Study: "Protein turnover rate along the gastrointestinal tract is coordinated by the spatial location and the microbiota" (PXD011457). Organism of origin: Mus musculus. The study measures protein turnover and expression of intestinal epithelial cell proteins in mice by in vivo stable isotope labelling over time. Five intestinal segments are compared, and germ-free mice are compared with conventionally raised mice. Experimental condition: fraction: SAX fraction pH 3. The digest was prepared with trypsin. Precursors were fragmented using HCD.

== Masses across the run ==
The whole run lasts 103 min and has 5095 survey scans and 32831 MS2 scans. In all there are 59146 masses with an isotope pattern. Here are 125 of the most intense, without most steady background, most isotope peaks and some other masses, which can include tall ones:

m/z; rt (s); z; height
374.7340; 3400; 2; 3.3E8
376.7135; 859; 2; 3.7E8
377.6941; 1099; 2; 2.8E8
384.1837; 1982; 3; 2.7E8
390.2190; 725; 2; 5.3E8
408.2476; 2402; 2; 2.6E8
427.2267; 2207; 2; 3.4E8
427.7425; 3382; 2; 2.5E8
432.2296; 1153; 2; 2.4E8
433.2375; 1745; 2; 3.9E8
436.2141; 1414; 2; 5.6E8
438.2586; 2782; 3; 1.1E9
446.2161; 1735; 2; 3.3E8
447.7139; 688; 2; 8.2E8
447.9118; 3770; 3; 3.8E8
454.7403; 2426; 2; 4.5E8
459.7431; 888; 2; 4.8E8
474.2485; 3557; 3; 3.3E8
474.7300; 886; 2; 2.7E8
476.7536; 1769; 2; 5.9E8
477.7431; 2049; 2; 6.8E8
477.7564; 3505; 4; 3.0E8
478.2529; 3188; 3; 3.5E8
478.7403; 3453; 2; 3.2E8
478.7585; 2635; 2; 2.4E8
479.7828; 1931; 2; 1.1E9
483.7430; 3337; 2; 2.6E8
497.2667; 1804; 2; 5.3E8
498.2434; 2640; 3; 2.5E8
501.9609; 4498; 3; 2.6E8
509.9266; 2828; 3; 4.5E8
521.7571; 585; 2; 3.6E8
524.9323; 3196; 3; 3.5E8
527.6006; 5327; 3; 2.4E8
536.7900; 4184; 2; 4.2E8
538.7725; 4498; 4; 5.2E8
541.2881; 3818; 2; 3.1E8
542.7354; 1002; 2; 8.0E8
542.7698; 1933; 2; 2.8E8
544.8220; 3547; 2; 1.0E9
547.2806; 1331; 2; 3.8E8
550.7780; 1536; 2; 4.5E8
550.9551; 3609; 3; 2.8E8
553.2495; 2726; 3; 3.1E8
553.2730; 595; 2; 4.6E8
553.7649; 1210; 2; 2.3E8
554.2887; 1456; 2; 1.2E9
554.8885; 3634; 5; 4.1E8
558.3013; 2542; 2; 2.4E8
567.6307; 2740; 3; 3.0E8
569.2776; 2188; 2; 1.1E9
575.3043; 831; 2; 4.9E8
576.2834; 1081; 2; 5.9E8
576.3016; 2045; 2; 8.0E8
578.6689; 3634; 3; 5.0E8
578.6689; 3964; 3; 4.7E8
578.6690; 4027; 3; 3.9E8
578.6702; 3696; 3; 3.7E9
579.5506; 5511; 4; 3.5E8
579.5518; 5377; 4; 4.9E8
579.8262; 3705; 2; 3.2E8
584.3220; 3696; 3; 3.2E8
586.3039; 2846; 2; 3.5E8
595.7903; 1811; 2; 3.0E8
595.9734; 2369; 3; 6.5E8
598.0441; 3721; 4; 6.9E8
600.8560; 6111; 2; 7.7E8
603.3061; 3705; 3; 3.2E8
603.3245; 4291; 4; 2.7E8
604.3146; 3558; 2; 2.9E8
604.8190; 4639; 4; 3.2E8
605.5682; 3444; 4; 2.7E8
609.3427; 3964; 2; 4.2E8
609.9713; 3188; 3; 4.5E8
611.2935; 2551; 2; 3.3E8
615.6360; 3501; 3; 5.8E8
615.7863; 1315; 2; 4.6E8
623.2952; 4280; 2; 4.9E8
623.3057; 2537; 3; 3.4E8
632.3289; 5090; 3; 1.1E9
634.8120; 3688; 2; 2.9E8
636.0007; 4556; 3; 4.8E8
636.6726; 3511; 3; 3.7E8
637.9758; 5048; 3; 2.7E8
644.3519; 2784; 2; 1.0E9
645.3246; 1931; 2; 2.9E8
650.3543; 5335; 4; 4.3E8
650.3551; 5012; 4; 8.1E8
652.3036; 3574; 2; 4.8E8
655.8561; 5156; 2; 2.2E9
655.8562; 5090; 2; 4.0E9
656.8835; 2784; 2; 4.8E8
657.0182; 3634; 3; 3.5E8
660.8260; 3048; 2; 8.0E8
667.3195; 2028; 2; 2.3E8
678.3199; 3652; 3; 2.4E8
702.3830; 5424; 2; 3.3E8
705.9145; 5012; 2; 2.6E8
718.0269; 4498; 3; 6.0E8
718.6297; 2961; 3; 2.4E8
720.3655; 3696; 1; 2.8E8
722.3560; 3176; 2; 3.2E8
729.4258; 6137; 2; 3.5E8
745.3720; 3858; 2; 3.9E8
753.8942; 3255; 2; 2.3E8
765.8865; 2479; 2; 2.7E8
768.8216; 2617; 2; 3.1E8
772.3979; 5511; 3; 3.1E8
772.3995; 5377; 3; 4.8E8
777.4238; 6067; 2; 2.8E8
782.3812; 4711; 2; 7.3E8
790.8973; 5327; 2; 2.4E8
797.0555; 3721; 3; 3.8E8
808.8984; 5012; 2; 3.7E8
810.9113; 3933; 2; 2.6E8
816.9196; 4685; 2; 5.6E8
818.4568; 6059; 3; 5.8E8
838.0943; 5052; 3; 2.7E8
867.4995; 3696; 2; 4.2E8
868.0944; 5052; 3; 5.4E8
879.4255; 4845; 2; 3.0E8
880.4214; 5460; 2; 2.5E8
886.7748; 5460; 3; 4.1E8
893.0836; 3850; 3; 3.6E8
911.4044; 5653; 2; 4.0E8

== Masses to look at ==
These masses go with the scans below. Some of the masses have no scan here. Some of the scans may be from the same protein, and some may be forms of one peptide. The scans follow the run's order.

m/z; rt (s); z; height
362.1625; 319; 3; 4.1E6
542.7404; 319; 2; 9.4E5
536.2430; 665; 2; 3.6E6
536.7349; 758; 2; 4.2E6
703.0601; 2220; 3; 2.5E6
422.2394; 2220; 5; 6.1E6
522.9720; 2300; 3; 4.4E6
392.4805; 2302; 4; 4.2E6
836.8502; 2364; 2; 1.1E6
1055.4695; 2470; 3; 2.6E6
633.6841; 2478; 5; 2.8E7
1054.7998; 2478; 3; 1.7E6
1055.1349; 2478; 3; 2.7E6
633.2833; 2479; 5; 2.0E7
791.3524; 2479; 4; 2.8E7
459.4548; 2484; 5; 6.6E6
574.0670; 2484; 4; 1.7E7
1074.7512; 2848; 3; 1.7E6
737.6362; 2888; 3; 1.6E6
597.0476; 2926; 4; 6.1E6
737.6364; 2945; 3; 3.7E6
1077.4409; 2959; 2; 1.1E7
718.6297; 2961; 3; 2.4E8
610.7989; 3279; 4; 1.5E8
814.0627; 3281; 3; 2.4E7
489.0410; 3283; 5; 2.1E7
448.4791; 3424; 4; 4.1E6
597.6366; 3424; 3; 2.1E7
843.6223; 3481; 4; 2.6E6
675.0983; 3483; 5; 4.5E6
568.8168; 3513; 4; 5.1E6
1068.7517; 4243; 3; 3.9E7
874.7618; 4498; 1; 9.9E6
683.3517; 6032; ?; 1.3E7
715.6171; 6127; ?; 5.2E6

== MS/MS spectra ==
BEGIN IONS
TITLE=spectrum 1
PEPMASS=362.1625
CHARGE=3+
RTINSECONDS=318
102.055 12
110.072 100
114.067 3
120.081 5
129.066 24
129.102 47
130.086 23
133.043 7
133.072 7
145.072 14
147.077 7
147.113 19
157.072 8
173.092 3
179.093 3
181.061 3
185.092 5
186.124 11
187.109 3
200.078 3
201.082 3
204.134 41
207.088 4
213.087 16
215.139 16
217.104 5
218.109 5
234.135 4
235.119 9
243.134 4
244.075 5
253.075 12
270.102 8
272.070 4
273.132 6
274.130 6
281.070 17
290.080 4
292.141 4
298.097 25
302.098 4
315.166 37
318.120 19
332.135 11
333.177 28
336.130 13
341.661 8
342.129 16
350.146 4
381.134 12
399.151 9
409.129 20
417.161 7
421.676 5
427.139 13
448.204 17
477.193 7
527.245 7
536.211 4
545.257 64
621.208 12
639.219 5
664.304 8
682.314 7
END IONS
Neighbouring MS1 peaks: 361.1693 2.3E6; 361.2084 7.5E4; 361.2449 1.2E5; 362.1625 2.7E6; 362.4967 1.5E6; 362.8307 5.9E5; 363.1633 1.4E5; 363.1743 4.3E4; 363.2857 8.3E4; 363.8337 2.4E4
Putative peptide: IEC(cam)HPDEGK
Confidence: confident
Fragment matches: 147.113 y1 +K, 204.134 y2 +G, 333.177 y3 +E, 448.204 y4 +D, 545.257 y5 +P, 273.132 y5^2, 682.314 y6 +H, 341.661 y6^2, 421.676 y7^2 +C(cam), 243.134 b2 +IE, 129.102 y1-H2O, 130.086 y1-NH3, 186.124 y2-H2O, 187.109 y2-NH3, 315.166 y3-H2O, 527.245 y5-H2O, 664.304 y6-H2O, 477.193 y8-H2O^2, 215.139 a2, 185.092 int(PD-CO), 213.087 int(PD), 235.119 int(HP), 270.102 int(C(cam)H-CO), 272.070 int(EC(cam)-H2O), 290.080 int(EC(cam)), 298.097 int(C(cam)H), 302.098 int(DEG), 342.129 int(PDE), 350.146 int(HPD), 399.151 int(PDEG), 409.129 int(EC(cam)H-H2O), 427.139 int(EC(cam)H), 102.055 imm E, 110.072 imm H, 133.043 imm C(cam)

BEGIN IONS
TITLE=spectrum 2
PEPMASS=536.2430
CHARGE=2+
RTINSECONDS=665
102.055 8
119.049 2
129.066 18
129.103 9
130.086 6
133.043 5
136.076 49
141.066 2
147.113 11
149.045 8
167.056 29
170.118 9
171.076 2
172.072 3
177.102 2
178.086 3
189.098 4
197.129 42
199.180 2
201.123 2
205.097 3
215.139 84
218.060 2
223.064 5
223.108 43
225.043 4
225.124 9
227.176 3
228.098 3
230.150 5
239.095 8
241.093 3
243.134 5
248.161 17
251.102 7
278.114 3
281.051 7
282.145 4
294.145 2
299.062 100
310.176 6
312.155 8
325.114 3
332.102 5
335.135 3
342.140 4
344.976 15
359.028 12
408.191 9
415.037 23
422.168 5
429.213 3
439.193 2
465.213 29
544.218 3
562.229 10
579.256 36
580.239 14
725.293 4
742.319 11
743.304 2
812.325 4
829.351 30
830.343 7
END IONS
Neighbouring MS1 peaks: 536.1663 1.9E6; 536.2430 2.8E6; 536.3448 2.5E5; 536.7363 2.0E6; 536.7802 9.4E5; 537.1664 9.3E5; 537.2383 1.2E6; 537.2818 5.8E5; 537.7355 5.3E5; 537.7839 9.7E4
Putative peptide: EISYNGC(cam)TK
Confidence: confident
Fragment matches: 147.113 y1 +K, 248.161 y2 +T, 408.191 y3 +C(cam), 465.213 y4 +G, 579.256 y5 +N, 742.319 y6 +Y, 829.351 y7 +S, 243.134 b2 +EI, 129.103 y1-H2O, 130.086 y1-NH3, 230.150 y2-H2O, 562.229 y5-NH3, 725.293 y6-NH3, 812.325 y7-NH3, 225.124 b2-H2O, 312.155 b3-H2O, 102.055 a1, 215.139 a2, 172.072 int(NG), 201.123 int(IS), 218.060 int(GC(cam)), 223.108 int(SY-CO), 251.102 int(SY), 278.114 int(YN), 332.102 int(NGC(cam)), 335.135 int(YNG), 422.168 int(SYNG), 133.043 imm C(cam), 136.076 imm Y

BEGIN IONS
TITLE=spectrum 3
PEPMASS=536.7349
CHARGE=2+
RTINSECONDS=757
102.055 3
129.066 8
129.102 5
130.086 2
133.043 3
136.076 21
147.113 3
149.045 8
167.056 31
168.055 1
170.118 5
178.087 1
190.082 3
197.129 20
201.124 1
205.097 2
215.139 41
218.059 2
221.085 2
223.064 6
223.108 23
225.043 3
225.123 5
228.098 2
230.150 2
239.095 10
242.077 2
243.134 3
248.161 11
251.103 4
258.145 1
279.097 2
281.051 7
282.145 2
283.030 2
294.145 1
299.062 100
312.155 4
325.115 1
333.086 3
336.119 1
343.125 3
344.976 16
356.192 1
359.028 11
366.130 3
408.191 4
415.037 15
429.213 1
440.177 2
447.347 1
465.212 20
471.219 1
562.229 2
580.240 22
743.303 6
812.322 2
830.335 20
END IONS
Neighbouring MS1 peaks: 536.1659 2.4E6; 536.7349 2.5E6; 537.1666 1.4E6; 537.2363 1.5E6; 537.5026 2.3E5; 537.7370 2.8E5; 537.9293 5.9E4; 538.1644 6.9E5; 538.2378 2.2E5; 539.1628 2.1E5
Relative to scan 2, the neutral mass is about 0.98 Da heavier. The peaks in common include that scan's b2, y1, y2, y3 and y4. Shifted by that mass: scan 2's y5 to 580.240, y6 to 743.303, y7 to 830.335.
Putative peptide: EISYN(deam)GC(cam)TK
Confidence: confident
Fragment matches: 147.113 y1 +K, 248.161 y2 +T, 408.191 y3 +C(cam), 465.212 y4 +G, 580.240 y5 +N(deam), 743.303 y6 +Y, 830.335 y7 +S, 243.134 b2 +EI, 129.102 y1-H2O, 130.086 y1-NH3, 230.150 y2-H2O, 562.229 y5-H2O, 812.322 y7-H2O, 225.123 b2-H2O, 312.155 b3-H2O, 102.055 a1, 215.139 a2, 333.086 int(N(deam)GC(cam)), 336.119 int(YN(deam)G), 366.130 int(SYN(deam)), 133.043 imm C(cam), 136.076 imm Y

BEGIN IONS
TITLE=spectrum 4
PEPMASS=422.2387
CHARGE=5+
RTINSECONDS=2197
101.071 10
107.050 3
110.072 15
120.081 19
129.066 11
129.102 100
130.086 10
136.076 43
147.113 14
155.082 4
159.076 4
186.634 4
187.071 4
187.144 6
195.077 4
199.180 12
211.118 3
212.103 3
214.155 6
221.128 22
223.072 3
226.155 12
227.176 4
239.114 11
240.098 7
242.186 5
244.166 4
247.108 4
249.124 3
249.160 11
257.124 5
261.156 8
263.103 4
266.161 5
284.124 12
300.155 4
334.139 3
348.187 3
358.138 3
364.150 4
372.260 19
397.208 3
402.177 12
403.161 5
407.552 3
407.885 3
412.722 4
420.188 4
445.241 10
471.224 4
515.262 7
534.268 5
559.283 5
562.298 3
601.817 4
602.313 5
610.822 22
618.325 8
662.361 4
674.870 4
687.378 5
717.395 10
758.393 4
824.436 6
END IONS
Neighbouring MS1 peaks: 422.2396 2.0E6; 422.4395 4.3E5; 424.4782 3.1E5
Putative peptide: QQYIILKPGEIHKNPSNK
Confidence: confident
Fragment matches: 147.113 y1 +K, 261.156 y2 +N, 348.187 y3 +S, 445.241 y4 +P, 559.283 y5 +N, 687.378 y6 +K, 824.436 y7 +H, 412.722 y7^2, 562.298 y10^2 +GEI, 610.822 y11^2 +P, 407.552 y11^3, 674.870 y12^2 +K, 257.124 b2 +QQ, 420.188 b3 +Y, 129.102 y1-H2O, 130.086 y1-NH3, 601.817 y11-H2O^2, 602.313 y11-NH3^2, 239.114 b2-H2O, 240.098 b2-NH3, 402.177 b3-H2O, 403.161 b3-NH3, 515.262 b4-H2O, 101.071 a1, 284.124 int(PGE), 300.155 int(GEI), 397.208 int(PGEI), 534.268 int(PGEIH), 662.361 int(PGEIHK), 110.072 imm H, 136.076 imm Y, 407.885 y11^3 M+1

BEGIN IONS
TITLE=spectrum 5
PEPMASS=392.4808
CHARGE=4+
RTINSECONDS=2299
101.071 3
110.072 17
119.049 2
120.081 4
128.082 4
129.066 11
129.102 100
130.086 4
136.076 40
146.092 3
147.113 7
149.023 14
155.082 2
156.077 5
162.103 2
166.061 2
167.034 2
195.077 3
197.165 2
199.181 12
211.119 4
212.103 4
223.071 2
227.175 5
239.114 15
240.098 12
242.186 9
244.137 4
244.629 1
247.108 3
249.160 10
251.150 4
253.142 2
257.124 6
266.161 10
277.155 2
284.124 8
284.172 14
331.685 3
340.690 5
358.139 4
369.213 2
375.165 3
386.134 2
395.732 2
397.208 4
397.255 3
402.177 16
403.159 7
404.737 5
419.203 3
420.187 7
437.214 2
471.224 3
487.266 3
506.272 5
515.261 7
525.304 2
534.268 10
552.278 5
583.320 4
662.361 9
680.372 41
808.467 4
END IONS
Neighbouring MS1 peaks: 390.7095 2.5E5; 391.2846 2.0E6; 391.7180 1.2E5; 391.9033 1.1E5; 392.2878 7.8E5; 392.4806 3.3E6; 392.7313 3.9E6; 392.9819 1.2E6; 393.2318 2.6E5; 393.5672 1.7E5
Against scan 4, the neutral mass is about 540.26 Da lighter. Recurring here: that scan's b2, b3 and y1. Moved by the same mass, divided by the ion's charge: that scan's y7 to 284.172 (y2 here), y11^2 to 340.690 (y6^2 here), y12^2 to 404.737 (y7^2 here).
Putative peptide: QQYIILKPGEIHK
Confidence: confident
Fragment matches: 147.113 y1 +K, 284.172 y2 +H, 397.255 y3 +I, 583.320 y5 +GE, 680.372 y6 +P, 340.690 y6^2, 808.467 y7 +K, 404.737 y7^2, 257.124 b2 +QQ, 420.187 b3 +Y, 129.102 y1-H2O, 130.086 y1-NH3, 266.161 y2-H2O, 662.361 y6-H2O, 331.685 y6-H2O^2, 395.732 y7-H2O^2, 239.114 b2-H2O, 240.098 b2-NH3, 402.177 b3-H2O, 403.159 b3-NH3, 515.261 b4-H2O, 101.071 a1, 155.082 int(PG), 199.181 int(II-CO), 227.175 int(II), 242.186 int(LK), 249.160 int(YI-CO), 251.150 int(IH), 277.155 int(YI), 284.124 int(PGE), 397.208 int(PGEI), 437.214 int(GEIH), 534.268 int(PGEIH), 110.072 imm H, 136.076 imm Y

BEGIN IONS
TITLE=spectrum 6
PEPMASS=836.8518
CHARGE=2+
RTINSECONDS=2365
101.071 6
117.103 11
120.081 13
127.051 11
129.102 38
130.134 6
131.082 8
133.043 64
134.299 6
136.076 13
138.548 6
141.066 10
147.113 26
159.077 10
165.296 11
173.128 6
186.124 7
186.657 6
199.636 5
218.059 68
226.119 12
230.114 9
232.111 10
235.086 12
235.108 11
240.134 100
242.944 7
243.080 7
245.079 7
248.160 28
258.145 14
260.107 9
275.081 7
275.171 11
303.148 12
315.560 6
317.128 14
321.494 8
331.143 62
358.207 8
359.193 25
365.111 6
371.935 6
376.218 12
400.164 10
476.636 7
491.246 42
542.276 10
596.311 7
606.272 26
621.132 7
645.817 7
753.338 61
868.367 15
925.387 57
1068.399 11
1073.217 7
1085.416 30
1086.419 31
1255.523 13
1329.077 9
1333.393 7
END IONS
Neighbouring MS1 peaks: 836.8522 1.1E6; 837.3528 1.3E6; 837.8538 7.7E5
Putative peptide: GTVC(cam)GLC(cam)GN(deam)FDDQTK
Confidence: confident
Fragment matches: 147.113 y1 +K, 248.160 y2 +T, 376.218 y3 +Q, 491.246 y4 +D, 606.272 y5 +D, 753.338 y6 +F, 868.367 y7 +N(deam), 925.387 y8 +G, 1085.416 y9 +C(cam), 1255.523 y11 +GL, 159.077 b2 +GT, 258.145 b3 +V, 129.102 y1-H2O, 358.207 y3-H2O, 359.193 y3-NH3, 1068.399 y9-NH3, 141.066 b2-H2O, 240.134 b3-H2O, 400.164 b4-H2O, 131.082 a2, 218.059 int(C(cam)G), 230.114 int(QT), 232.111 int(VC(cam)-CO), 260.107 int(VC(cam)), 317.128 int(VC(cam)G), 331.143 int(C(cam)GL), 101.071 imm Q, 120.081 imm F, 133.043 imm C(cam), 1086.419 y9 M+1

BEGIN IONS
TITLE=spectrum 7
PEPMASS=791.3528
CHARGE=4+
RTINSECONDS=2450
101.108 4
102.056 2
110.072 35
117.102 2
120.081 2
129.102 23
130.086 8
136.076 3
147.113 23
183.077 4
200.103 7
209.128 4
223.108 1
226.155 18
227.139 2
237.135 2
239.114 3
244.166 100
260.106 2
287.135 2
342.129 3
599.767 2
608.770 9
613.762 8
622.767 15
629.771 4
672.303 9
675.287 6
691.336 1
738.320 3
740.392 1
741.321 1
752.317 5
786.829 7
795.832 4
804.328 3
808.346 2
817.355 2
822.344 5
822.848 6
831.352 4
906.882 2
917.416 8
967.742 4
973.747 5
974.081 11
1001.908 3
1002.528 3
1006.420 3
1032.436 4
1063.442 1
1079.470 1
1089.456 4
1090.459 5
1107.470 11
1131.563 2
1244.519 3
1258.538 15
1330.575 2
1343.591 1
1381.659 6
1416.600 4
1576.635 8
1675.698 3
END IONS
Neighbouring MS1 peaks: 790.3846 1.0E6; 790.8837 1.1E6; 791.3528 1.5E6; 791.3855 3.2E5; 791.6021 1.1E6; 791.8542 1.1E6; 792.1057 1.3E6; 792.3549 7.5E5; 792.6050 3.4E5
Putative peptide: ENGGDRETFTHVC(cam)SAPEDIEC(cam)RAATDPK
Confidence: fairly confident
Fragment matches: 147.113 y1 +K, 244.166 y2 +P, 1006.420 b9, 1107.470 b10 +T, 1244.519 b11 +H, 622.767 b11^2, 1343.591 b12 +V, 672.303 b12^2, 752.317 b13^2 +C(cam), 795.832 b14^2 +S, 831.352 b15^2 +A, 1001.908 b18^2 +PED, 973.747 b26^3, 129.102 y1-H2O, 130.086 y1-NH3, 226.155 y2-H2O, 227.139 y2-NH3, 1089.456 b10-H2O, 613.762 b11-H2O^2, 786.829 b14-H2O^2, 822.344 b15-H2O^2, 102.056 a1, 1079.470 a10, 237.135 int(HV), 239.114 int(TH), 260.106 int(VC(cam)), 342.129 int(PED), 101.108 imm K, 110.072 imm H, 120.081 imm F, 822.848 b15-H2O^2 M+1, 974.081 b26^3 M+1, 1090.459 b10-H2O M+1

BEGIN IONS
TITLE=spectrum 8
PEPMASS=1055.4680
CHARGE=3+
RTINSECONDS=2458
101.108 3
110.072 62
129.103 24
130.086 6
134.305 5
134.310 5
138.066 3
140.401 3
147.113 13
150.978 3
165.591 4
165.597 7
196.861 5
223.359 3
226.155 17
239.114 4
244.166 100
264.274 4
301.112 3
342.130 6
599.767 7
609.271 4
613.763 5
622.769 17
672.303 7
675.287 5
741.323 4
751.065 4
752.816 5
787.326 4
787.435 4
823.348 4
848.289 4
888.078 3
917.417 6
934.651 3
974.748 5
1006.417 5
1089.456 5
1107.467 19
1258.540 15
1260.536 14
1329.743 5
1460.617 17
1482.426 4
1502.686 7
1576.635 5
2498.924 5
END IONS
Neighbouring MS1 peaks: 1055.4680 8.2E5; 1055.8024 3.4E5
Putative peptide: ENGGDRETFTHVC(cam)SAPEDIEC(cam)RAATDPK selected as M+2
Confidence: fairly confident
Fragment matches: 147.113 y1 +K, 244.166 y2 +P, 301.112 b3 +ENG, 1006.417 b9, 1107.467 b10 +T, 622.769 b11^2 +H, 672.303 b12^2 +V, 129.103 y1-H2O, 130.086 y1-NH3, 226.155 y2-H2O, 1089.456 b10-H2O, 613.763 b11-H2O^2, 787.326 b14-NH3^2, 239.114 int(TH), 342.130 int(PED), 101.108 imm K, 110.072 imm H

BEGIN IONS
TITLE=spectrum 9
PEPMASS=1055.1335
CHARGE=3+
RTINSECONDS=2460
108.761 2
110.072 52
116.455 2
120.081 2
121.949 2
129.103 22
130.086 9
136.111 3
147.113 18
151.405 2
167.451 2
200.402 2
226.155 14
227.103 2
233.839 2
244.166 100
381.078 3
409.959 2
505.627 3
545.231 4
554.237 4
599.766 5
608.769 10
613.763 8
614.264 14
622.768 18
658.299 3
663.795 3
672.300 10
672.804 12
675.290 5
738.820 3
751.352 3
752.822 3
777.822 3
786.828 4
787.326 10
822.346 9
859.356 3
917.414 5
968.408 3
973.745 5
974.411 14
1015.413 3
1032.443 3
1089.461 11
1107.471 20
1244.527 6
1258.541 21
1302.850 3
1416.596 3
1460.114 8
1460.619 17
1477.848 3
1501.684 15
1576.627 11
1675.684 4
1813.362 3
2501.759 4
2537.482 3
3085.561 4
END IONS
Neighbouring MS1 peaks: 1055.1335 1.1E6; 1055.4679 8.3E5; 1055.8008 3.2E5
Putative peptide: ENGGDRETFTHVC(cam)SAPEDIEC(cam)RAATDPK selected as M+1
Confidence: fairly confident
Fragment matches: 147.113 y1 +K, 244.166 y2 +P, 1501.684 y13, 751.352 y13^2, 859.356 b8, 1107.471 b10 +FT, 554.237 b10^2, 1244.527 b11 +H, 622.768 b11^2, 672.300 b12^2 +V, 1460.114 b26^2, 129.103 y1-H2O, 130.086 y1-NH3, 226.155 y2-H2O, 1089.461 b10-H2O, 545.231 b10-H2O^2, 613.763 b11-H2O^2, 663.795 b12-NH3^2, 786.828 b14-H2O^2, 787.326 b14-NH3^2, 822.346 b15-H2O^2, 227.103 int(PE), 110.072 imm H, 120.081 imm F, 614.264 b11-H2O^2 M+1, 672.804 b12^2 M+1, 1460.619 b26^2 M+1

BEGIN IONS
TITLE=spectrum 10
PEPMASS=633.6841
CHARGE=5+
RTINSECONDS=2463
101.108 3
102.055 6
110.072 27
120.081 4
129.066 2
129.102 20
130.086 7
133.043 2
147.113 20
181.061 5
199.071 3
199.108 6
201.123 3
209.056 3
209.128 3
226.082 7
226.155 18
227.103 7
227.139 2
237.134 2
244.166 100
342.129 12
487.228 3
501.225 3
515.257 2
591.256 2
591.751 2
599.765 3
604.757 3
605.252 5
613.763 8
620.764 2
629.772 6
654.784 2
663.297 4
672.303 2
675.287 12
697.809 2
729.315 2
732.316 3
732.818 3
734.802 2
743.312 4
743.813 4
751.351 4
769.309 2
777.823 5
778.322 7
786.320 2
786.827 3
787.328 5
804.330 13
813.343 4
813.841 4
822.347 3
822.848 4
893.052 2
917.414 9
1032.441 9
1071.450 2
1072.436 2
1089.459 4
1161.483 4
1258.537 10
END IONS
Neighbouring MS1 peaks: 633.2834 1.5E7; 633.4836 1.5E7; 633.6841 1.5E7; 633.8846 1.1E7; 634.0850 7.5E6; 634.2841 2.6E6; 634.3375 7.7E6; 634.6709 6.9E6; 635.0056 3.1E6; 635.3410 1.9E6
Putative peptide: ENGGDRETFTHVC(cam)SAPEDIEC(cam)RAATDPK selected as M+2
Confidence: tentative
Fragment matches: 147.113 y1 +K, 244.166 y2 +P, 751.351 y13^2, 672.303 b12^2, 129.102 y1-H2O, 130.086 y1-NH3, 226.155 y2-H2O, 227.139 y2-NH3, 226.082 b2-H2O, 1089.459 b10-H2O, 613.763 b11-H2O^2, 663.297 b12-H2O^2, 743.312 b13-H2O^2, 743.813 b13-NH3^2, 786.827 b14-H2O^2, 787.328 b14-NH3^2, 822.347 b15-H2O^2, 822.848 b15-NH3^2, 102.055 a1, 199.108 int(PE-CO), 227.103 int(PE), 237.134 int(HV), 342.129 int(PED), 487.228 int(TFTH), 101.108 imm K, 110.072 imm H, 120.081 imm F, 133.043 imm C(cam)

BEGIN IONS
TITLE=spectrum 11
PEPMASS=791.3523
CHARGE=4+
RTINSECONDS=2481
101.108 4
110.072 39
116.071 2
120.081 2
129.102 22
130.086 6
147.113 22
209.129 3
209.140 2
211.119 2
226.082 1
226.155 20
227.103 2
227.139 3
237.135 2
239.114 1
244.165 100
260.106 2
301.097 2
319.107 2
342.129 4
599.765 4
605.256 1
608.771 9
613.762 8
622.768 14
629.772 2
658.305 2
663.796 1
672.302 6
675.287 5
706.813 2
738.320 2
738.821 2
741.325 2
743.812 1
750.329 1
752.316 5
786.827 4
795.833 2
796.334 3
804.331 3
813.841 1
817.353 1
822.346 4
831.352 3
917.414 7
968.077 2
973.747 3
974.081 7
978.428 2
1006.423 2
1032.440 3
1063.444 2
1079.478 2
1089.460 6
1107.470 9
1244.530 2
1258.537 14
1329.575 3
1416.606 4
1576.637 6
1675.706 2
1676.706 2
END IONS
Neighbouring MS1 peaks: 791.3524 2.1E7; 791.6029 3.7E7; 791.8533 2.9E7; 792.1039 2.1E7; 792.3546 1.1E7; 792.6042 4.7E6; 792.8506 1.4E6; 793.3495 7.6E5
The same precursor as scan 7. The peaks in common include that scan's b11^2, b12^2, b13^2, b14^2, b15^2, b26^3, y1 and y2.
Putative peptide: ENGGDRETFTHVC(cam)SAPEDIEC(cam)RAATDPK
Confidence: fairly confident
Fragment matches: 147.113 y1 +K, 244.165 y2 +P, 1006.423 b9, 1107.470 b10 +T, 1244.530 b11 +H, 622.768 b11^2, 672.302 b12^2 +V, 752.316 b13^2 +C(cam), 795.833 b14^2 +S, 831.352 b15^2 +A, 973.747 b26^3, 129.102 y1-H2O, 130.086 y1-NH3, 226.155 y2-H2O, 227.139 y2-NH3, 226.082 b2-H2O, 1089.460 b10-H2O, 613.762 b11-H2O^2, 743.812 b13-NH3^2, 786.827 b14-H2O^2, 822.346 b15-H2O^2, 978.428 a9, 1079.478 a10, 209.140 int(HV-CO), 211.119 int(TH-CO), 227.103 int(PE), 237.135 int(HV), 239.114 int(TH), 260.106 int(VC(cam)), 301.097 int(C(cam)SA-H2O), 319.107 int(C(cam)SA), 342.129 int(PED), 101.108 imm K, 110.072 imm H, 120.081 imm F, 796.334 b14^2 M+1, 974.081 b26^3 M+1

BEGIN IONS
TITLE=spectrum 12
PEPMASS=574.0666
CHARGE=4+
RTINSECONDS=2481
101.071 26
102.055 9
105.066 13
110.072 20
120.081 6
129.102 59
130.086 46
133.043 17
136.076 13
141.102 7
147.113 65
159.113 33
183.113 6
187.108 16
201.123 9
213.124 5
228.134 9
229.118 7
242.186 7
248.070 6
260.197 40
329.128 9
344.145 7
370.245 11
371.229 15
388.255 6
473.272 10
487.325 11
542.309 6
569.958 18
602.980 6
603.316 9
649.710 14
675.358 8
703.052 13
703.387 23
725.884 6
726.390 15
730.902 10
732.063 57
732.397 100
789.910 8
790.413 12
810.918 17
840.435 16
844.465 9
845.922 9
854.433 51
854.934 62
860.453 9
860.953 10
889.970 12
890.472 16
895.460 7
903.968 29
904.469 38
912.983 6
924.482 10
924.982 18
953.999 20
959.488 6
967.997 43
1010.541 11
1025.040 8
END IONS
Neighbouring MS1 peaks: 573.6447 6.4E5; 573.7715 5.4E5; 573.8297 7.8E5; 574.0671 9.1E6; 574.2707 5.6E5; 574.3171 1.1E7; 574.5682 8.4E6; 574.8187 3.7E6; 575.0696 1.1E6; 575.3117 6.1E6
Putative peptide: VSC(cam)PRTLIVRHETQEVQIK
Confidence: fairly confident
Fragment matches: 147.113 y1 +K, 260.197 y2 +I, 388.255 y3 +Q, 487.325 y4 +V, 649.710 y16^3, 703.052 y17^3 +C(cam), 732.063 y18^3 +S, 187.108 b2 +VS, 903.968 b15^2, 602.980 b15^3, 129.102 y1-H2O, 130.086 y1-NH3, 242.186 y2-H2O, 370.245 y3-H2O, 371.229 y3-NH3, 675.358 y11-NH3^2, 329.128 b3-H2O, 895.460 b15-NH3^2, 159.113 a2, 101.071 imm Q, 102.055 imm E, 110.072 imm H, 133.043 imm C(cam), 603.316 b15^3 M+1, 703.387 y17^3 M+1, 732.397 y18^3 M+1, 904.469 b15^2 M+1

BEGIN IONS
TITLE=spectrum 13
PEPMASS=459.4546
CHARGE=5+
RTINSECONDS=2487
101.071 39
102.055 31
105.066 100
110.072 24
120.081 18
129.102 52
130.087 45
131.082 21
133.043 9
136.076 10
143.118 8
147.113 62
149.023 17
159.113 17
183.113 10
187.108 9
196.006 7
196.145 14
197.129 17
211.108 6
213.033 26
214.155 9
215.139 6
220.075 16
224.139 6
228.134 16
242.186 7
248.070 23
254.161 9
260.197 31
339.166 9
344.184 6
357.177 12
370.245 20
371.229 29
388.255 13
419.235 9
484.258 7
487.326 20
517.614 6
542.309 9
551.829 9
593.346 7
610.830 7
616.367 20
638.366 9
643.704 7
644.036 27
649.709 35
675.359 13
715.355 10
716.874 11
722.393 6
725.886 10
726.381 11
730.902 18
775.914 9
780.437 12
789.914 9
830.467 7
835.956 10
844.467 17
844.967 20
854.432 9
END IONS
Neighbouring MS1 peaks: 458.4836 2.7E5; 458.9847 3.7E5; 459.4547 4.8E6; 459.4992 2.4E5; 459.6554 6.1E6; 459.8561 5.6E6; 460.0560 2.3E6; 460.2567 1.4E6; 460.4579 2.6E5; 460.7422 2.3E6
Same neutral mass as scan 12, at another charge and at about the same time. Recurring here: scan 12's b2, y1, y2, y3, y4 and y16^3.
Putative peptide: VSC(cam)PRTLIVRHETQEVQIK
Confidence: fairly confident
Fragment matches: 147.113 y1 +K, 260.197 y2 +I, 388.255 y3 +Q, 487.326 y4 +V, 616.367 y5 +E, 649.709 y16^3, 187.108 b2 +VS, 129.102 y1-H2O, 130.087 y1-NH3, 242.186 y2-H2O, 370.245 y3-H2O, 371.229 y3-NH3, 675.359 y11-NH3^2, 159.113 a2, 339.166 int(QEV-H2O), 357.177 int(QEV), 101.071 imm Q, 102.055 imm E, 110.072 imm H, 133.043 imm C(cam)

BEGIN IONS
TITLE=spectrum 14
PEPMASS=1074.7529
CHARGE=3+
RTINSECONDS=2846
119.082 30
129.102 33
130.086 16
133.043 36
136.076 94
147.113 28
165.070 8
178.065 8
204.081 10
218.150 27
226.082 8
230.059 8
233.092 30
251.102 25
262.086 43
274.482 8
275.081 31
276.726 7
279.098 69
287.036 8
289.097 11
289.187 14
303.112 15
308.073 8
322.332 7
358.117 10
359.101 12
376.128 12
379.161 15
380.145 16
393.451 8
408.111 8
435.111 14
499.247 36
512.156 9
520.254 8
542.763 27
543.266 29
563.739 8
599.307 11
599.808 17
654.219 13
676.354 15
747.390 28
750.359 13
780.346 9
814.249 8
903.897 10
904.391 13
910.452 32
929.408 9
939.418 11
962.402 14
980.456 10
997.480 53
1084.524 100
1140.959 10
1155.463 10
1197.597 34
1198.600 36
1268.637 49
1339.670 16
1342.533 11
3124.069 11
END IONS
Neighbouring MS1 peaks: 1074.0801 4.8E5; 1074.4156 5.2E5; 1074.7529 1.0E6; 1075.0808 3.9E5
Putative peptide: YDTC(cam)NC(cam)QNNEDC(cam)M(ox)C(cam)AALSSYARAC(cam)AAK selected as M+2
Confidence: confident
Fragment matches: 147.113 y1 +K, 218.150 y2 +A, 289.187 y3 +A, 520.254 y5 +AC(cam), 676.354 y6 +R, 747.390 y7 +A, 910.452 y8 +Y, 997.480 y9 +S, 499.247 y9^2, 1084.524 y10 +S, 542.763 y10^2, 1197.597 y11 +L, 599.307 y11^2, 1268.637 y12 +A, 1339.670 y13 +A, 750.359 y14^2 +C(cam), 903.897 y16^2 +C(cam)M(ox), 279.098 b2 +YD, 380.145 b3 +T, 654.219 b5 +C(cam)N, 814.249 b6 +C(cam), 129.102 y1-H2O, 130.086 y1-NH3, 980.456 y9-NH3, 251.102 a2, 262.086 int(TC(cam)), 275.081 int(C(cam)N), 289.097 int(C(cam)Q), 303.112 int(C(cam)AA), 308.073 int(C(cam)M(ox)), 358.117 int(TC(cam)N-H2O), 376.128 int(TC(cam)N), 435.111 int(C(cam)NC(cam)), 133.043 imm C(cam), 136.076 imm Y, 543.266 y10^2 M+1, 599.808 y11^2 M+1, 904.391 y16^2 M+1, 1198.600 y11 M+1

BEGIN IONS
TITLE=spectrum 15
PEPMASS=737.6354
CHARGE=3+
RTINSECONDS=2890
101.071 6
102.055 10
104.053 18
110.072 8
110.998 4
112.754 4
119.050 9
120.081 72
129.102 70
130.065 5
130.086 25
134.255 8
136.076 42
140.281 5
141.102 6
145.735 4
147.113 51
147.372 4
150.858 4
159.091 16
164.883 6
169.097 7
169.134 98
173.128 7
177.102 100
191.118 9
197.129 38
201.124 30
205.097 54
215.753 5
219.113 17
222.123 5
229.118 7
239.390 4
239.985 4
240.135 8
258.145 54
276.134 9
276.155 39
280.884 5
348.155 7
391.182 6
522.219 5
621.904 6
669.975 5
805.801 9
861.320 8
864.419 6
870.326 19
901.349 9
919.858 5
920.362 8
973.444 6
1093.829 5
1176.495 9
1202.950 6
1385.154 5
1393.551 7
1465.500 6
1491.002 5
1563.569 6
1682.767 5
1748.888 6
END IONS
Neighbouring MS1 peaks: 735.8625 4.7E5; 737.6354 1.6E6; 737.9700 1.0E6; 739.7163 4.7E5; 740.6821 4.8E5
Putative peptide: GFAPVEGC(cam)GC(cam)PDH(cam)TFMDEK
Confidence: tentative
Next best: GFAPVEGC(cam)GC(cam)PD(cam)HTFMDEK (doubtful)
Positional isomers that this scan does not fully resolve.
Fragment matches, taking the likeliest candidate: 147.113 y1 +K, 276.155 y2 +E, 391.182 y3 +D, 522.219 y4 +M, 1176.495 y9, 1393.551 y11 +GC(cam), 805.801 y13^2 +GC(cam), 870.326 y14^2 +E, 919.858 y15^2 +V, 205.097 b2 +GF, 276.134 b3 +A, 129.102 y1-H2O, 130.086 y1-NH3, 258.145 y2-H2O, 861.320 y14-H2O^2, 177.102 a2, 141.102 int(AP-CO), 169.097 int(AP), 169.134 int(PV-CO), 191.118 int(FA-CO), 197.129 int(PV), 201.124 int(VE-CO), 219.113 int(FA), 229.118 int(VE), 102.055 imm E, 104.053 imm M, 110.072 imm H, 120.081 imm F, 920.362 y15^2 M+1

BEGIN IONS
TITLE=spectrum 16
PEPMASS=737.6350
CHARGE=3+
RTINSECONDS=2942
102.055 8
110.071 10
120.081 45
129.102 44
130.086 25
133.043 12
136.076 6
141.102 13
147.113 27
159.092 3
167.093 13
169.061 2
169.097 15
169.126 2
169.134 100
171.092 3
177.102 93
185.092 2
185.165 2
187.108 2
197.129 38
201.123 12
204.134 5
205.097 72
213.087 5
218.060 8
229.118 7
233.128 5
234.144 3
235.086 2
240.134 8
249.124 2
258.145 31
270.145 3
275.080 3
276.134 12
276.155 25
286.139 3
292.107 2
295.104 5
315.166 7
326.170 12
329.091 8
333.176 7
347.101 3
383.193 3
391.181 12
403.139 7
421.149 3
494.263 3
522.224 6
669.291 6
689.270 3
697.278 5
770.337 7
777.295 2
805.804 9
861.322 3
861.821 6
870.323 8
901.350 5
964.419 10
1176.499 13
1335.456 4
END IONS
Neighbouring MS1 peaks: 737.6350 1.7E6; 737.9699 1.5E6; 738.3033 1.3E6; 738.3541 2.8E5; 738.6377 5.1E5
Putative peptide: GFAPVEGC(cam)GC(cam)PDH(cam)TFMDEK
Confidence: fairly confident
Fragment matches: 147.113 y1 +K, 276.155 y2 +E, 391.181 y3 +D, 522.224 y4 +M, 669.291 y5 +F, 770.337 y6 +T, 964.419 y7 +H(cam), 1176.499 y9 +PD, 697.278 y11^2 +GC(cam), 777.295 y12^2 +C(cam), 805.804 y13^2 +G, 870.323 y14^2 +E, 205.097 b2 +GF, 276.134 b3 +A, 129.102 y1-H2O, 130.086 y1-NH3, 258.145 y2-H2O, 861.322 y14-H2O^2, 861.821 y14-NH3^2, 177.102 a2, 141.102 int(AP-CO), 169.097 int(AP), 169.134 int(PV-CO), 185.092 int(PD-CO), 197.129 int(PV), 201.123 int(VE-CO), 213.087 int(PD), 218.060 int(GC(cam)), 229.118 int(VE), 249.124 int(TF), 275.080 int(GC(cam)G), 286.139 int(VEG), 326.170 int(PVE), 329.091 int(EGC(cam)-H2O), 347.101 int(EGC(cam)), 383.193 int(PVEG), 102.055 imm E, 110.071 imm H, 120.081 imm F, 133.043 imm C(cam)

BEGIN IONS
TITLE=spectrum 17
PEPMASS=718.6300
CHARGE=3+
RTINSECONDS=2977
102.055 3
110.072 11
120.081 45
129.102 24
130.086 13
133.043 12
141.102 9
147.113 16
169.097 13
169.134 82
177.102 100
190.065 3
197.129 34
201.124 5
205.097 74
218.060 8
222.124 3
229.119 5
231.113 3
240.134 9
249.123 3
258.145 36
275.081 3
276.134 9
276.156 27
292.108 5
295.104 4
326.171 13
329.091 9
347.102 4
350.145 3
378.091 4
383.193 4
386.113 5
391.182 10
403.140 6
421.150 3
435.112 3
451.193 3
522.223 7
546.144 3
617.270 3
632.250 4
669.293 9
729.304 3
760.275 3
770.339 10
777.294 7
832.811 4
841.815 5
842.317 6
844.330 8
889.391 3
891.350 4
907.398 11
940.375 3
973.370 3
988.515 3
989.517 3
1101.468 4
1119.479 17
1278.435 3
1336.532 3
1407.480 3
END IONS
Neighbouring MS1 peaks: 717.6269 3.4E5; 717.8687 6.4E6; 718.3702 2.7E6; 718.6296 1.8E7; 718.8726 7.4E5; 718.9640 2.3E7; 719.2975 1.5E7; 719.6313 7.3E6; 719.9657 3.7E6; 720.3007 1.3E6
Compared with scan 16, this peptide measures about 57.01 Da lighter. Recurring here: that scan's b2, b3, y1, y2, y3, y4, y5 and y6. Moved by the same mass, divided by the ion's charge: that scan's y7 to 907.398, y9 to 1119.479, y13^2 to 777.294, y14^2 to 841.815.
Putative peptide: GFAPVEGC(cam)GC(cam)PDHTFMDEK
Confidence: confident
Fragment matches: 147.113 y1 +K, 276.156 y2 +E, 391.182 y3 +D, 522.223 y4 +M, 669.293 y5 +F, 770.339 y6 +T, 907.398 y7 +H, 1119.479 y9 +PD, 1336.532 y11 +GC(cam), 777.294 y13^2 +GC(cam), 841.815 y14^2 +E, 891.350 y15^2 +V, 205.097 b2 +GF, 276.134 b3 +A, 129.102 y1-H2O, 130.086 y1-NH3, 258.145 y2-H2O, 889.391 y7-H2O, 1101.468 y9-H2O, 832.811 y14-H2O^2, 177.102 a2, 141.102 int(AP-CO), 169.097 int(AP), 169.134 int(PV-CO), 190.065 int(GC(cam)-CO), 197.129 int(PV), 201.124 int(VE-CO), 218.060 int(GC(cam)), 229.119 int(VE), 231.113 int(TF-H2O), 249.123 int(TF), 275.081 int(GC(cam)G), 326.171 int(PVE), 329.091 int(EGC(cam)-H2O), 347.102 int(EGC(cam)), 350.145 int(PDH), 378.091 int(C(cam)GC(cam)), 383.193 int(PVEG), 435.112 int(GC(cam)GC(cam)), 451.193 int(PDHT), 729.304 int(PDHTFM), 102.055 imm E, 110.072 imm H, 120.081 imm F, 133.043 imm C(cam), 842.317 y14^2 M+1

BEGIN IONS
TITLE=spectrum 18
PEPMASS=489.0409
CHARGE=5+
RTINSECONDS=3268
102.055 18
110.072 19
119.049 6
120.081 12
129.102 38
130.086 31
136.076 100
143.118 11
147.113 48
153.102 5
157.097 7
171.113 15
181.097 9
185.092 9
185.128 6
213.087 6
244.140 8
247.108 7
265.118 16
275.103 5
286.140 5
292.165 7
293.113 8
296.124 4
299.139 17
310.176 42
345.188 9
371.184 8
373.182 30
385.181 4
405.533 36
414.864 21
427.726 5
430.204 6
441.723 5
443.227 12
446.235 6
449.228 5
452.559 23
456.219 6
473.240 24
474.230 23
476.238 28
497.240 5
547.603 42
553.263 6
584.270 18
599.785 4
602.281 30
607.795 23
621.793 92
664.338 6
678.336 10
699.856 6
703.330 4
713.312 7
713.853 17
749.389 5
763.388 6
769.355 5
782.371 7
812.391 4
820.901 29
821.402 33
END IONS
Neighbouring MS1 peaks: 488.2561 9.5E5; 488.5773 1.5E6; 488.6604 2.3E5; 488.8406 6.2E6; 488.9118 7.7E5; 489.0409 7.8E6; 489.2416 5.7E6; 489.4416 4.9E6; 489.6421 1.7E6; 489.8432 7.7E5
Putative peptide: RSETPFARC(cam)HLAVDPTEYYK selected as M+1
Confidence: confident
Fragment matches: 147.113 y1 +K, 310.176 y2 +Y, 473.240 y3 +Y, 602.281 y4 +E, 703.330 y5 +T, 244.140 b2 +RS, 373.182 b3 +E, 474.230 b4 +T, 553.263 b9^2, 621.793 b10^2 +H, 414.864 b10^3, 678.336 b11^2 +L, 452.559 b11^3, 713.853 b12^2 +A, 476.238 b12^3, 763.388 b13^2 +V, 820.901 b14^2 +D, 547.603 b14^3, 129.102 y1-H2O, 130.086 y1-NH3, 292.165 y2-H2O, 584.270 y4-H2O, 782.371 y6-H2O, 456.219 b4-H2O, 812.391 b14-NH3^2, 345.188 a3, 446.235 a4, 143.118 int(AV-CO), 171.113 int(AV), 185.092 int(DP-CO), 185.128 int(LA), 213.087 int(DP), 265.118 int(EY-CO), 275.103 int(EY-H2O), 286.140 int(AVD), 293.113 int(EY), 769.355 int(PFARC(cam)H), 102.055 imm E, 110.072 imm H, 120.081 imm F, 136.076 imm Y, 821.402 b14^2 M+1

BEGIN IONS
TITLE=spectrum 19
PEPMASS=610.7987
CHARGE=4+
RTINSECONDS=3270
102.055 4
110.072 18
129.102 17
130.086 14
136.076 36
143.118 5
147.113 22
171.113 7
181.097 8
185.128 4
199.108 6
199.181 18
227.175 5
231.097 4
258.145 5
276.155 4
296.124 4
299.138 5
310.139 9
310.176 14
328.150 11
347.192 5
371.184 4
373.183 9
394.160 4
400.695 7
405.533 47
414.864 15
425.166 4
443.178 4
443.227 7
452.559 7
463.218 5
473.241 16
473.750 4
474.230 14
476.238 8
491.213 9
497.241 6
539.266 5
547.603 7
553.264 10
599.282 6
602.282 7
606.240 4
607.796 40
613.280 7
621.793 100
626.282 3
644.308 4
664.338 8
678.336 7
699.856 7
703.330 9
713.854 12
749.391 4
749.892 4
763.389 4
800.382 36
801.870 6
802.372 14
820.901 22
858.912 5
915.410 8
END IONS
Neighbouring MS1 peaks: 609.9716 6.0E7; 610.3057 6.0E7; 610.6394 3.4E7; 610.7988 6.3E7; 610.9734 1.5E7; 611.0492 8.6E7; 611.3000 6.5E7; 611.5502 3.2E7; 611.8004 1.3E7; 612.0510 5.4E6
Putative peptide: RSETPFARC(cam)HLAVDPTEYYK
Confidence: confident
Fragment matches: 147.113 y1 +K, 310.176 y2 +Y, 473.241 y3 +Y, 602.282 y4 +E, 703.330 y5 +T, 800.382 y6 +P, 400.695 y6^2, 915.410 y7 +D, 373.183 b3 +RSE, 474.230 b4 +T, 553.264 b9^2, 621.793 b10^2 +H, 414.864 b10^3, 678.336 b11^2 +L, 452.559 b11^3, 713.854 b12^2 +A, 476.238 b12^3, 763.389 b13^2 +V, 820.901 b14^2 +D, 547.603 b14^3, 129.102 y1-H2O, 130.086 y1-NH3, 613.280 b10-NH3^2, 143.118 int(AV-CO), 171.113 int(AV), 181.097 int(TP-H2O), 185.128 int(LA), 199.108 int(TP), 231.097 int(ET), 310.139 int(ETP-H2O), 328.150 int(ETP), 394.160 int(TEY), 443.178 int(DPTE), 491.213 int(PTEY), 102.055 imm E, 110.072 imm H, 136.076 imm Y

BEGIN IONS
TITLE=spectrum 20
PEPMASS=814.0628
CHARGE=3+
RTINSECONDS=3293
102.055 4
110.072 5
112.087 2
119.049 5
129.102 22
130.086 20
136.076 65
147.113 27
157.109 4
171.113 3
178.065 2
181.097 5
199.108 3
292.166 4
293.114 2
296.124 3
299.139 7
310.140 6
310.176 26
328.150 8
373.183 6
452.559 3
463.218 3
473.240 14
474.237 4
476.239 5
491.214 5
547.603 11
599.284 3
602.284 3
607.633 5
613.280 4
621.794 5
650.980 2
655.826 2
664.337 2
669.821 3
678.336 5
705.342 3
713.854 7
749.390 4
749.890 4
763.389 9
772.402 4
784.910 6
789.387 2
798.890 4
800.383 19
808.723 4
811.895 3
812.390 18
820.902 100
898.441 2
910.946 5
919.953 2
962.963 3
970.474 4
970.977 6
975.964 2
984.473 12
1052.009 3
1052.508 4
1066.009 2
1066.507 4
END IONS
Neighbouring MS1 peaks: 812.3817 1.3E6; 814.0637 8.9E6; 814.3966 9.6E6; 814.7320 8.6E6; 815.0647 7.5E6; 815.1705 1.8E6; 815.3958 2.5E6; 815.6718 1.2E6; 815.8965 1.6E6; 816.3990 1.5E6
The same neutral mass as scan 19, in a different charge state and at about the same time. The peaks in common include scan 19's b12^2, b13^2, b14^2, y1, y2, y3, y4 and y6.
Putative peptide: RSETPFARC(cam)HLAVDPTEYYK
Confidence: confident
Fragment matches: 147.113 y1 +K, 310.176 y2 +Y, 473.240 y3 +Y, 602.284 y4 +E, 800.383 y6 +PT, 373.183 b3 +RSE, 789.387 b7, 621.794 b10^2 +RC(cam)H, 678.336 b11^2 +L, 713.854 b12^2 +A, 763.389 b13^2 +V, 820.902 b14^2 +D, 919.953 b16^2 +PT, 984.473 b17^2 +E, 1066.009 b18^2 +Y, 129.102 y1-H2O, 130.086 y1-NH3, 292.166 y2-H2O, 613.280 b10-NH3^2, 669.821 b11-NH3^2, 705.342 b12-NH3^2, 811.895 b14-H2O^2, 812.390 b14-NH3^2, 910.946 b16-H2O^2, 975.964 b17-NH3^2, 171.113 int(AV), 181.097 int(TP-H2O), 199.108 int(TP), 293.114 int(EY), 310.140 int(ETP-H2O), 328.150 int(ETP), 491.214 int(PTEY), 102.055 imm E, 110.072 imm H, 112.087 imm R-NH3, 136.076 imm Y, 1066.507 b18^2 M+1

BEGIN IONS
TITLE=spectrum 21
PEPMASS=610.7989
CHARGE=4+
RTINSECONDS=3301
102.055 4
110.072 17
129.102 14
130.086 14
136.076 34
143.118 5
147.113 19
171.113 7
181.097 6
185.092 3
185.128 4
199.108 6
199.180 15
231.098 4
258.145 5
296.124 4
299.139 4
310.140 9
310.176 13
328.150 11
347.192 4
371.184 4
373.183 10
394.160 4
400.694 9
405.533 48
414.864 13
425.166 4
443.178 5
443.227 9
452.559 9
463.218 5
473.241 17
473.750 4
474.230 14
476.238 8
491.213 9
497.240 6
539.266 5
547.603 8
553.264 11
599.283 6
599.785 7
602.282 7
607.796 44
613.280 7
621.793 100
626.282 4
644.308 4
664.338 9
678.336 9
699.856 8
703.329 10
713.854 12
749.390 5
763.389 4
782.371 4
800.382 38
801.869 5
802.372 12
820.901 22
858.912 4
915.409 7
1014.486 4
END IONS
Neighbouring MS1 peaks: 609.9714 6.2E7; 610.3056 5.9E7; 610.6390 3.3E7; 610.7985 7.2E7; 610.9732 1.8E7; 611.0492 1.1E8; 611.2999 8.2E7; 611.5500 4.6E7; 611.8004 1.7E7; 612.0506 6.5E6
Same neutral mass as scan 20, in a different charge state and at about the same time. Recurring here: that scan's b12^2, b13^2, b14^2, y1, y2, y3, y4 and y6.
Putative peptide: RSETPFARC(cam)HLAVDPTEYYK
Confidence: confident
Fragment matches: 147.113 y1 +K, 310.176 y2 +Y, 473.241 y3 +Y, 602.282 y4 +E, 703.329 y5 +T, 800.382 y6 +P, 400.694 y6^2, 915.409 y7 +D, 1014.486 y8 +V, 373.183 b3 +RSE, 474.230 b4 +T, 553.264 b9^2, 621.793 b10^2 +H, 414.864 b10^3, 678.336 b11^2 +L, 452.559 b11^3, 713.854 b12^2 +A, 476.238 b12^3, 763.389 b13^2 +V, 820.901 b14^2 +D, 547.603 b14^3, 129.102 y1-H2O, 130.086 y1-NH3, 782.371 y6-H2O, 613.280 b10-NH3^2, 143.118 int(AV-CO), 171.113 int(AV), 181.097 int(TP-H2O), 185.128 int(LA), 199.108 int(TP), 231.098 int(ET), 310.140 int(ETP-H2O), 328.150 int(ETP), 394.160 int(TEY), 443.178 int(DPTE), 491.213 int(PTEY), 102.055 imm E, 110.072 imm H, 136.076 imm Y

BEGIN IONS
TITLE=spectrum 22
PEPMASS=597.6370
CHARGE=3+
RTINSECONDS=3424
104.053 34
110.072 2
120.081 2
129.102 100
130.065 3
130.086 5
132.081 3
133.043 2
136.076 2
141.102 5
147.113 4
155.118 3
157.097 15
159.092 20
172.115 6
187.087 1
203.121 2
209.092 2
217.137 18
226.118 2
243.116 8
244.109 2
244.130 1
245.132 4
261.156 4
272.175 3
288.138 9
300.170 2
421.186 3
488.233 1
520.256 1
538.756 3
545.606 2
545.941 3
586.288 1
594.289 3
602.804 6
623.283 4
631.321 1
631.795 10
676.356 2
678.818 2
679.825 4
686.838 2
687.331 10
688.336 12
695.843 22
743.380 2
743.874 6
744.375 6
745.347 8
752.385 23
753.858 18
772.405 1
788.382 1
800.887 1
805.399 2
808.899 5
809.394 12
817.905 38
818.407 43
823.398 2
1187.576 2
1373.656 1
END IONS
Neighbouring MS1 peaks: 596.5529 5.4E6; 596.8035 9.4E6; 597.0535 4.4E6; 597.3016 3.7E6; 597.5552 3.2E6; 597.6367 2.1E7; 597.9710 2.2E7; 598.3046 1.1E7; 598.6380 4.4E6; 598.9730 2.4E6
Putative peptide: GVMLWGWRERVC(cam)NK
Confidence: confident
Fragment matches: 147.113 y1 +K, 261.156 y2 +N, 421.186 y3 +C(cam), 520.256 y4 +V, 676.356 y5 +R, 805.399 y6 +E, 602.804 y9^2 +GWR, 695.843 y10^2 +W, 752.385 y11^2 +L, 817.905 y12^2 +M, 545.606 y12^3, 157.097 b2 +GV, 288.138 b3 +M, 130.086 y1-NH3, 244.130 y2-NH3, 1187.576 y9-NH3, 594.289 y9-NH3^2, 1373.656 y10-NH3, 686.838 y10-H2O^2, 687.331 y10-NH3^2, 743.380 y11-H2O^2, 743.874 y11-NH3^2, 808.899 y12-H2O^2, 809.394 y12-NH3^2, 129.102 a2, 217.137 int(ML-CO), 244.109 int(WG), 245.132 int(ML), 272.175 int(LW-CO), 300.170 int(LW), 488.233 int(MLWG), 586.288 int(WGWR), 104.053 imm M, 133.043 imm C(cam), 159.092 imm W, 545.941 y12^3 M+1, 744.375 y11-NH3^2 M+1, 818.407 y12^2 M+1

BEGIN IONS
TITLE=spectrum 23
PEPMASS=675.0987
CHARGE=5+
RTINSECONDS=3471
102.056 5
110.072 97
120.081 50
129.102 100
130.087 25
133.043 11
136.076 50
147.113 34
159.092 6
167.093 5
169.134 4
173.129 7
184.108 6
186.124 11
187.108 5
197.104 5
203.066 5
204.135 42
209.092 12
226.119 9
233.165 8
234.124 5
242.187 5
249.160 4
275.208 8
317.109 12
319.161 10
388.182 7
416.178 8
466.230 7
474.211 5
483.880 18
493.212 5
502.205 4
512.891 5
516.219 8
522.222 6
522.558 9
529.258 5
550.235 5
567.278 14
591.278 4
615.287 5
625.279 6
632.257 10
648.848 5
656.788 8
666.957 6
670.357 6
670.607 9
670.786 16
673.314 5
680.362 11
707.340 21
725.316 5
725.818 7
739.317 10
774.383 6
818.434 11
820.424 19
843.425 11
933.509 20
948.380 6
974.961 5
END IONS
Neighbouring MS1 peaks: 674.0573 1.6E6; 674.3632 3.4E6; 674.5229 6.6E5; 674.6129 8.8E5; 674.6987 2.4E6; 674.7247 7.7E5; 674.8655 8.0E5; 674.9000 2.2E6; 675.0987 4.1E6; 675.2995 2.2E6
Putative peptide: GRWEC(cam)TRYAC(cam)HSTC(cam)SIYGSGHYITFDGK selected as M+2
Confidence: fairly confident
Fragment matches: 147.113 y1 +K, 204.135 y2 +G, 319.161 y3 +D, 466.230 y4 +F, 567.278 y5 +T, 680.362 y6 +I, 843.425 y7 +Y, 591.278 y11^2, 670.786 b10^2, 739.317 b11^2 +H, 493.212 b11^3, 522.222 b12^3 +S, 129.102 y1-H2O, 130.087 y1-NH3, 186.124 y2-H2O, 187.108 y2-NH3, 197.104 b2-NH3, 948.380 b15-NH3^2, 632.257 int(RWEC(cam)), 102.056 imm E, 110.072 imm H, 120.081 imm F, 133.043 imm C(cam), 136.076 imm Y, 159.092 imm W, 522.558 b12^3 M+1

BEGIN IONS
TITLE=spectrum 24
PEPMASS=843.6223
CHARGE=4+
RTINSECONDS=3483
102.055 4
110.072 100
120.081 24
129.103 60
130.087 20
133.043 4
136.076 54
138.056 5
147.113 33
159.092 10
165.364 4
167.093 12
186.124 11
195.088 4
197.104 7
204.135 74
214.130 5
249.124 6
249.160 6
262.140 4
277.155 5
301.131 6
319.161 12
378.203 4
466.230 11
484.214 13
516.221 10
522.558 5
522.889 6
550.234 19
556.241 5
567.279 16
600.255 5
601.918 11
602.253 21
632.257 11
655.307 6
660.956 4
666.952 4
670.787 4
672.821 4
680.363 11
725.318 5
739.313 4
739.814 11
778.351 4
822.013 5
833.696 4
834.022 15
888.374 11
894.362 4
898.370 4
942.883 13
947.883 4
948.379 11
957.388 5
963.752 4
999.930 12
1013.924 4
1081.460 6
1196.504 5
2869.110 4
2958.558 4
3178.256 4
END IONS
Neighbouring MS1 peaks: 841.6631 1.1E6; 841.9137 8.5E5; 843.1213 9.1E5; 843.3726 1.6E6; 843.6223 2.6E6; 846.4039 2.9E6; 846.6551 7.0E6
Putative peptide: GRWEC(cam)TRYAC(cam)HSTC(cam)SIYGSGHYITFDGK selected as M+2
Confidence: fairly confident
Fragment matches: 147.113 y1 +K, 204.135 y2 +G, 319.161 y3 +D, 466.230 y4 +F, 567.279 y5 +T, 680.363 y6 +I, 672.821 y12^2, 214.130 b2 +GR, 670.787 b10^2, 739.313 b11^2 +H, 129.103 y1-H2O, 130.087 y1-NH3, 186.124 y2-H2O, 197.104 b2-NH3, 947.883 b15-H2O^2, 948.379 b15-NH3^2, 167.093 int(GH-CO), 195.088 int(GH), 249.124 int(TF), 249.160 int(IY-CO), 277.155 int(IY), 301.131 int(HY), 378.203 int(YIT), 102.055 imm E, 110.072 imm H, 120.081 imm F, 133.043 imm C(cam), 136.076 imm Y, 159.092 imm W, 739.814 b11^2 M+1

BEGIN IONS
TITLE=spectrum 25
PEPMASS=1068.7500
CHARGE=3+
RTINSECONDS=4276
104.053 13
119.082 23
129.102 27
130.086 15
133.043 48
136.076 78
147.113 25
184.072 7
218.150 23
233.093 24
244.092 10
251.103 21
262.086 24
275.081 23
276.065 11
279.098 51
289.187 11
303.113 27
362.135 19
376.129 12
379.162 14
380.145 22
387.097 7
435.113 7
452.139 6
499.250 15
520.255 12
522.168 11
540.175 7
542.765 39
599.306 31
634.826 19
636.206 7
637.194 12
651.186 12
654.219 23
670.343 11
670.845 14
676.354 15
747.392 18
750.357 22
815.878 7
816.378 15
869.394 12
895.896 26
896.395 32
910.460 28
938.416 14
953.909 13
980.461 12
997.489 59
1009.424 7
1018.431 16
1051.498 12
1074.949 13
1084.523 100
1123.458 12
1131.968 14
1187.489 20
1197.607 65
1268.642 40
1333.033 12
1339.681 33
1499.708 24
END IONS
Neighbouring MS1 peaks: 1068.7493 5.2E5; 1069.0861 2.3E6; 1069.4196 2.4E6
Putative peptide: YDTC(cam)NC(cam)QNNEDC(cam)MC(cam)AALSSYARAC(cam)AAK
Confidence: confident
Fragment matches: 147.113 y1 +K, 218.150 y2 +A, 289.187 y3 +A, 520.255 y5 +AC(cam), 676.354 y6 +R, 747.392 y7 +A, 910.460 y8 +Y, 997.489 y9 +S, 499.250 y9^2, 1084.523 y10 +S, 542.765 y10^2, 1197.607 y11 +L, 599.306 y11^2, 1268.642 y12 +A, 634.826 y12^2, 1339.681 y13 +A, 670.343 y13^2, 1499.708 y14 +C(cam), 750.357 y14^2, 815.878 y15^2 +M, 895.896 y16^2 +C(cam), 1074.949 y19^2 +NED, 1131.968 y20^2 +N, 1333.033 y23^2 +NC(cam)Q, 279.098 b2 +YD, 380.145 b3 +T, 540.175 b4 +C(cam), 654.219 b5 +N, 129.102 y1-H2O, 130.086 y1-NH3, 980.461 y9-NH3, 1009.424 y18-NH3^2, 1123.458 y20-NH3^2, 1187.489 y21-NH3^2, 362.135 b3-H2O, 522.168 b4-H2O, 636.206 b5-H2O, 637.194 b5-NH3, 251.103 a2, 244.092 int(NE), 262.086 int(TC(cam)), 275.081 int(C(cam)N), 276.065 int(DC(cam)), 303.113 int(C(cam)AA), 376.129 int(TC(cam)N), 435.113 int(C(cam)NC(cam)), 104.053 imm M, 133.043 imm C(cam), 136.076 imm Y, 670.845 y13^2 M+1, 896.395 y16^2 M+1

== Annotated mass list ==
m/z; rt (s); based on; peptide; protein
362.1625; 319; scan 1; IEC(cam)HPDEGK; Muc2
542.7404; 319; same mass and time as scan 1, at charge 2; IEC(cam)HPDEGK; Muc2
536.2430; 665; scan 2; EISYNGC(cam)TK; Muc2
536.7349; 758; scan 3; EISYN(deam)GC(cam)TK; Muc2
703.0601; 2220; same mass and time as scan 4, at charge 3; QQYIILKPGEIHKNPSNK; Muc2
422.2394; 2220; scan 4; QQYIILKPGEIHKNPSNK; Muc2
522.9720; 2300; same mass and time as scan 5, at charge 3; QQYIILKPGEIHK; Muc2
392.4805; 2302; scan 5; QQYIILKPGEIHK; Muc2
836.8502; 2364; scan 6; GTVC(cam)GLC(cam)GN(deam)FDDQTK; Muc2
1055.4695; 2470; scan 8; ENGGDRETFTHVC(cam)SAPEDIEC(cam)RAATDPK selected as M+2; Muc2
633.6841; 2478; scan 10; ENGGDRETFTHVC(cam)SAPEDIEC(cam)RAATDPK selected as M+2 (uncertain); Muc2, if the peptide is right
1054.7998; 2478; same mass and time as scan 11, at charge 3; ENGGDRETFTHVC(cam)SAPEDIEC(cam)RAATDPK; Muc2
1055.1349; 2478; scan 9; ENGGDRETFTHVC(cam)SAPEDIEC(cam)RAATDPK selected as M+1; Muc2
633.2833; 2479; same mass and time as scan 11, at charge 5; ENGGDRETFTHVC(cam)SAPEDIEC(cam)RAATDPK; Muc2
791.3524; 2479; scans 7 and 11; ENGGDRETFTHVC(cam)SAPEDIEC(cam)RAATDPK; Muc2
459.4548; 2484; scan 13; VSC(cam)PRTLIVRHETQEVQIK; Muc2
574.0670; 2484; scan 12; VSC(cam)PRTLIVRHETQEVQIK; Muc2
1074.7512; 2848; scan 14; YDTC(cam)NC(cam)QNNEDC(cam)M(ox)C(cam)AALSSYARAC(cam)AAK selected as M+2; Muc2
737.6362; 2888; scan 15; GFAPVEGC(cam)GC(cam)PDH(cam)TFMDEK (uncertain); Muc2, if the peptide is right
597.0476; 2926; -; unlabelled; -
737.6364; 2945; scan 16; GFAPVEGC(cam)GC(cam)PDH(cam)TFMDEK; Muc2
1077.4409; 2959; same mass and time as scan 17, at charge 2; GFAPVEGC(cam)GC(cam)PDHTFMDEK; Muc2
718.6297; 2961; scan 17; GFAPVEGC(cam)GC(cam)PDHTFMDEK; Muc2
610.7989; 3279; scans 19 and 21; RSETPFARC(cam)HLAVDPTEYYK; Muc2
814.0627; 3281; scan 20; RSETPFARC(cam)HLAVDPTEYYK; Muc2
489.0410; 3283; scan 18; RSETPFARC(cam)HLAVDPTEYYK selected as M+1; Muc2
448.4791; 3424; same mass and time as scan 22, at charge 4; GVMLWGWRERVC(cam)NK; Muc2
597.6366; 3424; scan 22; GVMLWGWRERVC(cam)NK; Muc2
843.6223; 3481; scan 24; GRWEC(cam)TRYAC(cam)HSTC(cam)SIYGSGHYITFDGK selected as M+2; Muc2
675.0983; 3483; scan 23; GRWEC(cam)TRYAC(cam)HSTC(cam)SIYGSGHYITFDGK selected as M+2; Muc2
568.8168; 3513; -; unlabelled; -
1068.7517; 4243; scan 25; YDTC(cam)NC(cam)QNNEDC(cam)MC(cam)AALSSYARAC(cam)AAK; Muc2
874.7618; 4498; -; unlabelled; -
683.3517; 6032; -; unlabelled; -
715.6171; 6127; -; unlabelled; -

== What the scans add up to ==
- Scans 1, 2, 3, 4, 5, 6, 7, 8, 9, 11, 12, 13, 14, 16, 17, 18, 19, 20, 21, 22, 23, 24 and 25: 12 peptides of Mucin-2 (Muc2, Q80Z19). These scans cover residues 591-610, 614-654, 689-707, 846-873, 984-998, 1217-1225, 1312-1339, 3934-3952, 4398-4415 and 4479-4487 of its 4576 residues. Scans 10 and 15 may belong here too.